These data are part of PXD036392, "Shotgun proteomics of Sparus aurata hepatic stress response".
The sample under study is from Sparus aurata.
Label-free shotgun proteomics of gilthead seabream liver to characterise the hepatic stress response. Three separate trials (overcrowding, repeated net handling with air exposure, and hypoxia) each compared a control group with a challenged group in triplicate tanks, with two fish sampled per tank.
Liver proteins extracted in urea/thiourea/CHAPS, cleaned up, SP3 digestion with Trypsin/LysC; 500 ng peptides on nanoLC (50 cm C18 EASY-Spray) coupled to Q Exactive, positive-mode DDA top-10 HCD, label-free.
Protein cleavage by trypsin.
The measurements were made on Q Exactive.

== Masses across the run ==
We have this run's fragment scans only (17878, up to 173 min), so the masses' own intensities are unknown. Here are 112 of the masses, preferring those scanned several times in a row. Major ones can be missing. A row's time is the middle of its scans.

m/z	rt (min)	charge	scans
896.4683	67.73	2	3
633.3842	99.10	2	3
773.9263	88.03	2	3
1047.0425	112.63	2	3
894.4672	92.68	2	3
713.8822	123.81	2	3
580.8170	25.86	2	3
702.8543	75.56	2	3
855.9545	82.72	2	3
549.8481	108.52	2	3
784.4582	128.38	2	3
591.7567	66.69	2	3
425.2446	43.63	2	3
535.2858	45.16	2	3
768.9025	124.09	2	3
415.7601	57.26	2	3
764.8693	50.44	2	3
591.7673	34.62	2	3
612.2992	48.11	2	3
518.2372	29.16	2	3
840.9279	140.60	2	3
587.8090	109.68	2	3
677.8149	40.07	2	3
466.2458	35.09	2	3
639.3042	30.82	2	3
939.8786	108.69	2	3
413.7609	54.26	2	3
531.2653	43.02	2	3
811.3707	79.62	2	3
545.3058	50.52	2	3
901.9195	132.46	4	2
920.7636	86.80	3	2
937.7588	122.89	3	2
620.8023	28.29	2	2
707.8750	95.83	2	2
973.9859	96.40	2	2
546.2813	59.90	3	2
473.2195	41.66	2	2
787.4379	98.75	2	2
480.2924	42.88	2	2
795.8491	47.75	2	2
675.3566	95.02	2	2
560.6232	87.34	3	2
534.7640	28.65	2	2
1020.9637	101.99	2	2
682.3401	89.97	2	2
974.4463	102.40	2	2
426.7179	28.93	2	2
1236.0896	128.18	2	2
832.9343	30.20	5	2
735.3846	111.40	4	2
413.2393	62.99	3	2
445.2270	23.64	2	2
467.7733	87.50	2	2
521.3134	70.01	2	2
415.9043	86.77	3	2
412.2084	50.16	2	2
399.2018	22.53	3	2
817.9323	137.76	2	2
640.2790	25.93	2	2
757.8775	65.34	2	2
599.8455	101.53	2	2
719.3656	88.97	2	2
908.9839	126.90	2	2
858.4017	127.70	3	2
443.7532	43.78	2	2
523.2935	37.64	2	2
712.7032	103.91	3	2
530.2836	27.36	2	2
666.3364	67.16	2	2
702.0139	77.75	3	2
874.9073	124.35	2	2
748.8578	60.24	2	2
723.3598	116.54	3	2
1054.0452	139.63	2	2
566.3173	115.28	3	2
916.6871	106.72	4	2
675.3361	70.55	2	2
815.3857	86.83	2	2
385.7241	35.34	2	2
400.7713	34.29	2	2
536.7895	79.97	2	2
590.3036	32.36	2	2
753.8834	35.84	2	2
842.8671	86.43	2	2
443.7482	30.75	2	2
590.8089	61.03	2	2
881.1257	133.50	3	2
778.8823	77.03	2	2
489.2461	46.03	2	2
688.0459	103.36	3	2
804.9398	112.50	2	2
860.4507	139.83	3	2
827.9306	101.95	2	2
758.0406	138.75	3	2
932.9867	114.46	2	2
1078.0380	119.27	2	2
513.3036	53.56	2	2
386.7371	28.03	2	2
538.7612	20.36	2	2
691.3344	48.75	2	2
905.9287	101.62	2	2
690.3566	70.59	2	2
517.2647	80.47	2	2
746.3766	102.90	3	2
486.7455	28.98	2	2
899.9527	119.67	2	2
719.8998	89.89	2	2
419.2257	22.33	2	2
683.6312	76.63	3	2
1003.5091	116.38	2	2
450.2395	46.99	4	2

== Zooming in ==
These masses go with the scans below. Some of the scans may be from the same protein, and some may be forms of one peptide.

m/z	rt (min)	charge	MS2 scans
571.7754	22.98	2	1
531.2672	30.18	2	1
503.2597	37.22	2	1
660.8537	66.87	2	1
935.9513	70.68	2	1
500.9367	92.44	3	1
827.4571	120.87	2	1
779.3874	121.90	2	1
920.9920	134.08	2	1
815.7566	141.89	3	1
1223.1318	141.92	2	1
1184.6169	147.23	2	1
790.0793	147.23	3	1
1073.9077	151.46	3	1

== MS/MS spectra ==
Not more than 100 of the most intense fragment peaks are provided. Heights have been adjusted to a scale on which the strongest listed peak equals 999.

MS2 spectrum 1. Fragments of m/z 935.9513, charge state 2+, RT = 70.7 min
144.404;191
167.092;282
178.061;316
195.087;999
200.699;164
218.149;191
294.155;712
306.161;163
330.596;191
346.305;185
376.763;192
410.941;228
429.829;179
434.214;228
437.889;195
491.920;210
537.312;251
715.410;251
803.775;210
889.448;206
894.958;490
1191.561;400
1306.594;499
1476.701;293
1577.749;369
Identified fragments: 715.41 is y6, 1191.56 is y10, 1306.59 is y11 +D, 1476.70 is y13 +GI, 1577.75 is y14 +T, 195.09 is b2 +GH, 294.16 is b3 +V, 434.21 is b5-H2O, 167.09 is a2
Hits: {"GHVTGIDMTEDQLEVAR": 0.90}
Source protein: Arsenite methyltransferase (AS3MT, A0A671TYC6)

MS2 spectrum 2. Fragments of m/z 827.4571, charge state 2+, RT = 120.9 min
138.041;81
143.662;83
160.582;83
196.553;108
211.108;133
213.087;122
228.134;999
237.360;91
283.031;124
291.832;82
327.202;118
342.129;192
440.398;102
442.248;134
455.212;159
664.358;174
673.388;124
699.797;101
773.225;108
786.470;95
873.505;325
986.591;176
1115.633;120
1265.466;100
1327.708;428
Identified fragments: 673.39 is y6, 786.47 is y7 +L, 873.51 is y8 +S, 986.59 is y9 +I, 1115.63 is y10 +E, 1327.71 is y12 +PD, 664.36 is y12 2+, 228.13 is b2 +IN, 327.20 is b3 +V, 211.11 is b2-NH3, 213.09 is internal PD, 342.13 is internal PDE, 455.21 is internal PDEI
Hits: {"INVPDEISLGQDIIK": 0.99}
Source protein: a variant or close relative of Alpha-2-macroglobulin domain-containing protein (LOC115568597, A0A671V1M2)

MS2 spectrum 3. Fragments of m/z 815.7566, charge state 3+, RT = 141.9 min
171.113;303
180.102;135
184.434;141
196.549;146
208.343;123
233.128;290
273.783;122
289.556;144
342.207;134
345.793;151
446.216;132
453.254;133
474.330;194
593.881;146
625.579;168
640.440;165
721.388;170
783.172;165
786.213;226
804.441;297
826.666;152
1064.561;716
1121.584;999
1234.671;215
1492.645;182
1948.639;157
Identified fragments: 474.33 is y4, 804.44 is y7 +NTD, 1064.56 is y9 +PY, 1121.58 is y10 +G, 1234.67 is y11 +L, 171.11 is b2 +VA
Hits: {"VAFYTALTDAGTLGPYNTDITLK": 0.90}
Source protein: a variant or close relative of C1q domain-containing protein (A0A671X089)

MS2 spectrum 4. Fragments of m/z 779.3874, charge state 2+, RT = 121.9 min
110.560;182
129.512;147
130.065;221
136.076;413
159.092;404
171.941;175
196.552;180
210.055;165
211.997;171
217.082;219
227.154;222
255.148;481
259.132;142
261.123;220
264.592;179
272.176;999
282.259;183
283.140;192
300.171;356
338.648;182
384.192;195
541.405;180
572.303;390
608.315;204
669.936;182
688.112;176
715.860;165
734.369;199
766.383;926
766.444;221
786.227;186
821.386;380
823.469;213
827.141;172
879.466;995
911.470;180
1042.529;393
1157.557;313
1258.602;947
Identified fragments: 608.32 is y5, 766.38 is y7 +GT, 879.47 is y8 +L, 1042.53 is y9 +Y, 1157.56 is y10 +D, 1258.60 is y11 +T, 300.17 is b2 +WL, 272.18 is a2, 217.08 is internal TD, 136.08 is Imm-Y, 159.09 is Imm-W
Hits: {"WLTDYLGTGQTFR": 0.99}
Source protein: Mitochondrial amidoxime reducing component 1 (marc1, A0A671WUN7)

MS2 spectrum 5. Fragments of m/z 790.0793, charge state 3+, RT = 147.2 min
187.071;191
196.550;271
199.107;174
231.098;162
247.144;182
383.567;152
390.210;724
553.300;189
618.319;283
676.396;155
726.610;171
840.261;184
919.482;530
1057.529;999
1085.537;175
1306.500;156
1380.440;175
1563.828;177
Identified fragments: 390.21 is y4, 618.32 is y6 +ID, 1057.53 is y10, 187.07 is b2 +GE, 1085.54 is b10, 231.10 is internal TE, 553.30 is internal PENVI
Hits: {"GEALTEEIELLLPENVIDGSAR": 0.60, "something else": 0.40}
Source protein: Alpha-2-macroglobulin domain-containing protein (LOC115568597, A0A671V1M2), if the peptide is right

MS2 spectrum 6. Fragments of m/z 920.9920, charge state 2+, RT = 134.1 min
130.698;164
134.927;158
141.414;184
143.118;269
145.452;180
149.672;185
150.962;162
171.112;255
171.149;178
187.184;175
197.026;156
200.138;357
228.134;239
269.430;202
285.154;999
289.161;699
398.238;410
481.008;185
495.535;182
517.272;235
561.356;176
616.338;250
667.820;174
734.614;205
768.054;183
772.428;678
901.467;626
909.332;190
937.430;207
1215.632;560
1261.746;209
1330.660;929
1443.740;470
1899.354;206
Identified fragments: 289.16 is y2 +NR, 517.27 is y4 +LD, 616.34 is y5 +V, 772.43 is y7 +GV, 901.47 is y8 +E, 1215.63 is y11 +SNL, 1330.66 is y12 +D, 1443.74 is y13 +L, 171.11 is b2 +GI, 285.15 is b3 +N, 398.24 is b4 +I, 143.12 is a2, 200.14 is internal IN-CO, 228.13 is internal IN
Hits: {"GINILDSNLEGVVLDNR": 0.99}
Source protein: Complement component C8 beta chain (C8B, A0A671W8S1)

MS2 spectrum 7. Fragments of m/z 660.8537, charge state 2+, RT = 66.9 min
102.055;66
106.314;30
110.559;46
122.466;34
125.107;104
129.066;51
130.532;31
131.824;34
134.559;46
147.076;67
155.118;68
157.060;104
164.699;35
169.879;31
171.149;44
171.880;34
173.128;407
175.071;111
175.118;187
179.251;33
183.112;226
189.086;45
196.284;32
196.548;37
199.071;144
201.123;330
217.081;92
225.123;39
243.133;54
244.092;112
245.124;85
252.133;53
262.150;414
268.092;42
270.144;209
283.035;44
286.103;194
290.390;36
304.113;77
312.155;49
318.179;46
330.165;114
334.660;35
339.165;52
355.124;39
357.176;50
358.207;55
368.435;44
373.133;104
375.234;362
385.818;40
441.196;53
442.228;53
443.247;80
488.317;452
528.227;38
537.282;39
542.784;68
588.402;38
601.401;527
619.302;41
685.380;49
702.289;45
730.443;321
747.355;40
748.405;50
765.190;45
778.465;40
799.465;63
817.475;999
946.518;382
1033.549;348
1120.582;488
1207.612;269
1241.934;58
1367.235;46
Identified fragments: 175.12 is y1 +R, 262.15 is y2 +S, 375.23 is y3 +I, 488.32 is y4 +L, 601.40 is y5 +L, 730.44 is y6 +E, 817.48 is y7 +S, 946.52 is y8 +E, 1033.55 is y9 +S, 1120.58 is y10 +S, 1207.61 is y11 +S, 201.12 is b2 +LS, 245.12 is y2-NH3, 358.21 is y3-NH3, 799.47 is y7-H2O, 183.11 is b2-H2O, 270.14 is b3-H2O, 357.18 is b4-H2O, 702.29 is b7-H2O, 173.13 is a2, 147.08 is internal SS-CO, 157.06 is internal SS-H2O, 175.07 is internal SS, 189.09 is internal SE-CO, 199.07 is internal SE-H2O, 217.08 is internal SE, 225.12 is internal EL-H2O, 243.13 is internal EL, 286.10 is internal SSE-H2O, 304.11 is internal SSE, 312.16 is internal SEL-H2O, 330.17 is internal SEL, 443.25 is internal SELL, 102.06 is Imm-E
Hits: {"LSSSESELLISR": 0.99}
Source protein: a variant or close relative of C1q domain-containing protein (A0A671X089)

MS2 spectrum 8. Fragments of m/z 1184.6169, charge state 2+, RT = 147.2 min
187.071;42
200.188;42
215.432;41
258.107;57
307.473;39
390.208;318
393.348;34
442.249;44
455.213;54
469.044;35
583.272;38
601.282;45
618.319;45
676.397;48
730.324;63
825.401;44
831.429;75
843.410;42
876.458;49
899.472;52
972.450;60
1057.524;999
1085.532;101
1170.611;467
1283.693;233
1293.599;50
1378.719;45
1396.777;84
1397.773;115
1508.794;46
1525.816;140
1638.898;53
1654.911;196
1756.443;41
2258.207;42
Identified fragments: 390.21 is y4, 618.32 is y6 +ID, 831.43 is y8 +NV, 1057.52 is y10 +PE, 1170.61 is y11 +L, 1283.69 is y12 +L, 1396.78 is y13 +L, 1525.82 is y14 +E, 1638.90 is y15 +I, 187.07 is b2 +GE, 258.11 is b3 +A, 601.28 is b6 +LTE, 730.32 is b7 +E, 843.41 is b8 +I, 972.45 is b9 +E, 1085.53 is b10 +L, 1508.79 is y14-NH3, 583.27 is b6-H2O, 825.40 is b8-H2O, 1397.77 is y13 M+1
Hits: {"GEALTEEIELLLPENVIDGSAR": 0.99}
Source protein: Alpha-2-macroglobulin domain-containing protein (LOC115568597, A0A671V1M2)

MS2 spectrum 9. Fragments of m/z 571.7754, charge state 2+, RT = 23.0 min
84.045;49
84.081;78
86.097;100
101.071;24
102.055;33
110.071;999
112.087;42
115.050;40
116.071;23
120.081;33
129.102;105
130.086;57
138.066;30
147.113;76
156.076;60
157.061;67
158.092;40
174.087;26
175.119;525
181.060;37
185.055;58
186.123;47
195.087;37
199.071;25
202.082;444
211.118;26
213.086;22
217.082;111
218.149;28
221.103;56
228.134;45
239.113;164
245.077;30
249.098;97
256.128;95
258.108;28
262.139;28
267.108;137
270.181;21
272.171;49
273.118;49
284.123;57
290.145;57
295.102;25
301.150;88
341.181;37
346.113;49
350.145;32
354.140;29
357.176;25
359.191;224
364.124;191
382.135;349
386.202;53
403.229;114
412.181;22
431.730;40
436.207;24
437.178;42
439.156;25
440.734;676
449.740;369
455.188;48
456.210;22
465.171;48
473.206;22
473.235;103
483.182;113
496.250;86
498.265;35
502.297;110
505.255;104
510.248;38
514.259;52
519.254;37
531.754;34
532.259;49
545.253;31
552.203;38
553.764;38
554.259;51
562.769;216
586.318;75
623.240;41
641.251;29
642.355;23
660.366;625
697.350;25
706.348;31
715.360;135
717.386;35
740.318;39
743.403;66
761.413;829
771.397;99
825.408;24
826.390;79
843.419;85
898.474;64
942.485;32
Identified fragments: none
Hits: unidentified

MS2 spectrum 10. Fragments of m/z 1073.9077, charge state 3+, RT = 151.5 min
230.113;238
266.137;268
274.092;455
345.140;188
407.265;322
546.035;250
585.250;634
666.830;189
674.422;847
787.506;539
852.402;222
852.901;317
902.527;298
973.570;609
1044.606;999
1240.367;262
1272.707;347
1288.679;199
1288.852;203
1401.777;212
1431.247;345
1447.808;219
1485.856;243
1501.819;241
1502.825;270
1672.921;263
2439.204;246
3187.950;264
Identified fragments: 407.27 is y3 +FIK, 674.42 is y6 +PAV, 787.51 is y7 +L, 902.53 is y8 +D, 973.57 is y9 +A, 1044.61 is y10 +A, 1272.71 is y12 +DI, 1501.82 is y14 +TQ, 230.11 is internal TQ, 345.14 is internal TQD, 585.25 is internal PN(deam)GSID, 1502.83 is y14 M+1
Hits: {"IVFPN(deam)GSIDPWHALGITQDIAADLPAVFIK": 0.70, "IVFPNGSIDPWHALGITQ(deam)DIAADLPAVFIK": 0.20}
Source protein: Serine protease 59, putative (prss59, A0A671XAI2)

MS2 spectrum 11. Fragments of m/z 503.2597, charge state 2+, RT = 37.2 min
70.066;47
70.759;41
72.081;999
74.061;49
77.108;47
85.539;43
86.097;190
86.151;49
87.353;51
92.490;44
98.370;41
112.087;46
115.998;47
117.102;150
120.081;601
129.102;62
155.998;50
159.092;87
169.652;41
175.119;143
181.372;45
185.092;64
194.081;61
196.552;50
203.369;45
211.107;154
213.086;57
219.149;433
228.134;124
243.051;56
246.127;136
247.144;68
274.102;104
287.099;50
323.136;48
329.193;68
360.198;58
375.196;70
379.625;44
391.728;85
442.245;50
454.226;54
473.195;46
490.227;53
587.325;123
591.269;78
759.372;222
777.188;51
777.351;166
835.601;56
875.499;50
Identified fragments: 175.12 is y1 +R, 360.20 is y3 +QG, 587.33 is y5 +NI, 759.37 is y7 +GD, 247.14 is b2 +VF, 219.15 is a2, 228.13 is internal NI, 287.10 is internal GDN, 72.08 is Imm-V, 86.10 is Imm-L/I, 112.09 is Imm-R-NH3, 120.08 is Imm-F
Hits: {"VFGDNIQGR": 0.95}
Source protein: Mitochondrial amidoxime reducing component 1 (marc1, A0A671WUN7)

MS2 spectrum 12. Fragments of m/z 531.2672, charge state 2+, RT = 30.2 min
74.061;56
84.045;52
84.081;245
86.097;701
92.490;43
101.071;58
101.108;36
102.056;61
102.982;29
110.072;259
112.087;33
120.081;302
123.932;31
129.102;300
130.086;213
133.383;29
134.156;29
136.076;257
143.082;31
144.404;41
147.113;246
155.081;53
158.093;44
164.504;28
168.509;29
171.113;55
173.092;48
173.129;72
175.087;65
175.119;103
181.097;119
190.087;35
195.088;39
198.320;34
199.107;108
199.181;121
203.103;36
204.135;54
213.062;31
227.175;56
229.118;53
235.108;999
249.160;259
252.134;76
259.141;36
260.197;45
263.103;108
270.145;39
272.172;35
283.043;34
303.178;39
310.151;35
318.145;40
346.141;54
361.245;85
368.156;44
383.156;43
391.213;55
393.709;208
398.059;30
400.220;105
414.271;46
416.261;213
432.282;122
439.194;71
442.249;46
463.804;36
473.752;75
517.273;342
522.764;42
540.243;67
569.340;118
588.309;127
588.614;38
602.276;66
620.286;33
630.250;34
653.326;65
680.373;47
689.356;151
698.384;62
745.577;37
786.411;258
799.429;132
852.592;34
Identified fragments: 147.11 is y1 +K, 260.20 is y2 +L, 361.25 is y3 +T, 432.28 is y4 +A, 569.34 is y5 +H, 698.38 is y6 +E, 799.43 is y7 +T, 400.22 is y7 2+, 473.75 is y8 2+ +F, 263.10 is b2 +DF, 630.25 is b5 +TEH, 129.10 is y1-H2O, 130.09 is y1-NH3, 414.27 is y4-H2O, 680.37 is y6-H2O, 391.21 is y7-H2O 2+, 346.14 is b3-H2O, 235.11 is a2, 155.08 is internal AT-H2O, 173.09 is internal AT, 310.15 is internal HAT, 368.16 is internal TEH, 439.19 is internal TEHA, 74.06 is Imm-T, 84.05 is Imm-E-H2O, 84.08 is Imm-K-NH3, 86.10 is Imm-L/I, 101.11 is Imm-K, 102.06 is Imm-E, 110.07 is Imm-H, 120.08 is Imm-F
Hits: {"DFTEHATLK": 0.99}
Source protein: Complement component C8 beta chain (C8B, A0A671W8S1)

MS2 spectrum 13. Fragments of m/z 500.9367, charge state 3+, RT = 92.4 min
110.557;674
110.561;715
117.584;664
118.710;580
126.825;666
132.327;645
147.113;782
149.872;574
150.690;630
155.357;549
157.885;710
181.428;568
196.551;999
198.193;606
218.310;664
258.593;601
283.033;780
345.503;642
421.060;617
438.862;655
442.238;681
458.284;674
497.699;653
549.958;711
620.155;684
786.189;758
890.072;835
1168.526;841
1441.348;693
Identified fragments: none
Hits: unknown

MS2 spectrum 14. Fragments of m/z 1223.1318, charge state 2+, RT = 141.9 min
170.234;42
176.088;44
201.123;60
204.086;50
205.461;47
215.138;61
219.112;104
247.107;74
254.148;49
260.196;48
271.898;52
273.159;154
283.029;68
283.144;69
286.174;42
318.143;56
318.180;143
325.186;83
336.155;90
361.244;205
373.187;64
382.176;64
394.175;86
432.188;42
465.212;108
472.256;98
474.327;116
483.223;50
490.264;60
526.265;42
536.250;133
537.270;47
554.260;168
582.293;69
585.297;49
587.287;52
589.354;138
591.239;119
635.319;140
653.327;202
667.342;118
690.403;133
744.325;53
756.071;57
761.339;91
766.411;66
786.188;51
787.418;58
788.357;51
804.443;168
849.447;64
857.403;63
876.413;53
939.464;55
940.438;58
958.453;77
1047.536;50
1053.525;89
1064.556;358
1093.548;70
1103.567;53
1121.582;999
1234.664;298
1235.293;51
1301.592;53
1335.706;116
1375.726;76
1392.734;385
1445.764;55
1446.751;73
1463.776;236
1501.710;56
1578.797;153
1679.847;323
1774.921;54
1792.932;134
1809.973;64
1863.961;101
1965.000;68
Same neutral mass as scan 3, in a different charge state and at about the same time. Shared peaks include that scan's y4, y7, y9, y10 and y11.
Identified fragments: 260.20 is y2 +LK, 361.24 is y3 +T, 474.33 is y4 +I, 589.35 is y5 +D, 690.40 is y6 +T, 804.44 is y7 +N, 1064.56 is y9 +PY, 1121.58 is y10 +G, 1234.66 is y11 +L, 1335.71 is y12 +T, 1392.73 is y13 +G, 1463.78 is y14 +A, 1578.80 is y15 +D, 1679.85 is y16 +T, 1792.93 is y17 +L, 1863.96 is y18 +A, 1965.00 is y19 +T, 318.18 is b3 +VAF, 582.29 is b5 +YT, 653.33 is b6 +A, 766.41 is b7 +L, 1053.53 is b10 +TDA, 787.42 is y7-NH3, 1047.54 is y9-NH3, 1103.57 is y10-H2O, 1445.76 is y14-H2O, 1446.75 is y14-NH3, 1774.92 is y17-H2O, 635.32 is b6-H2O, 849.45 is b8-H2O, 215.14 is internal LT, 219.11 is internal AF, 286.17 is internal TAL, 318.14 is internal GPY, 336.16 is internal YTA, 382.18 is internal AFY, 432.19 is internal GPYN, 483.22 is internal AFYT, 591.24 is internal PYNTD
Hits: {"VAFYTALTDAGTLGPYNTDITLK": 0.99}
Source protein: a variant or close relative of C1q domain-containing protein (A0A671X089)

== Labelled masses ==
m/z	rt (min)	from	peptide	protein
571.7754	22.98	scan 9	no label	-
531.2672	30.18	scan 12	DFTEHATLK	C8B
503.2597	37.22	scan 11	VFGDNIQGR	marc1
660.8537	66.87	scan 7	LSSSESELLISR	a variant or close relative of C1q domain-containing protein (A0A671X089)
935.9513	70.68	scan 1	GHVTGIDMTEDQLEVAR	AS3MT
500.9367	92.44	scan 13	no label	-
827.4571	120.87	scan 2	INVPDEISLGQDIIK	a variant or close relative of Alpha-2-macroglobulin domain-containing protein (A0A671V1M2)
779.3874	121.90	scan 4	WLTDYLGTGQTFR	marc1
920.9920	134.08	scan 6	GINILDSNLEGVVLDNR	C8B
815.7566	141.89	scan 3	VAFYTALTDAGTLGPYNTDITLK	a variant or close relative of C1q domain-containing protein (A0A671X089)
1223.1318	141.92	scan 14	VAFYTALTDAGTLGPYNTDITLK	a variant or close relative of C1q domain-containing protein (A0A671X089)
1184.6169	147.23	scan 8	GEALTEEIELLLPENVIDGSAR	Alpha-2-macroglobulin domain-containing protein (A0A671V1M2)
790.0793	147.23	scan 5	GEALTEEIELLLPENVIDGSAR (uncertain)	Alpha-2-macroglobulin domain-containing protein (A0A671V1M2), if the peptide is right
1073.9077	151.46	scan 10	IVFPN(deam)GSIDPWHALGITQDIAADLPAVFIK (site uncertain)	prss59

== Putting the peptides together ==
- Scans 2 and 8: 2 peptides of Alpha-2-macroglobulin domain-containing protein (LOC115568597, A0A671V1M2) or of its close relatives. Scan 5 may belong here too.
- Scans 3, 7 and 14: 2 peptides of C1q domain-containing protein (A0A671X089) or of its close relatives.
- Scans 4 and 11: 2 peptides of Mitochondrial amidoxime reducing component 1 (marc1, A0A671WUN7). These scans cover residues 142-150 and 159-171 of its 329 residues.
- Scans 6 and 12: 2 peptides of Complement component C8 beta chain (C8B, A0A671W8S1). These scans cover residues 174-190 and 474-482 of its 588 residues.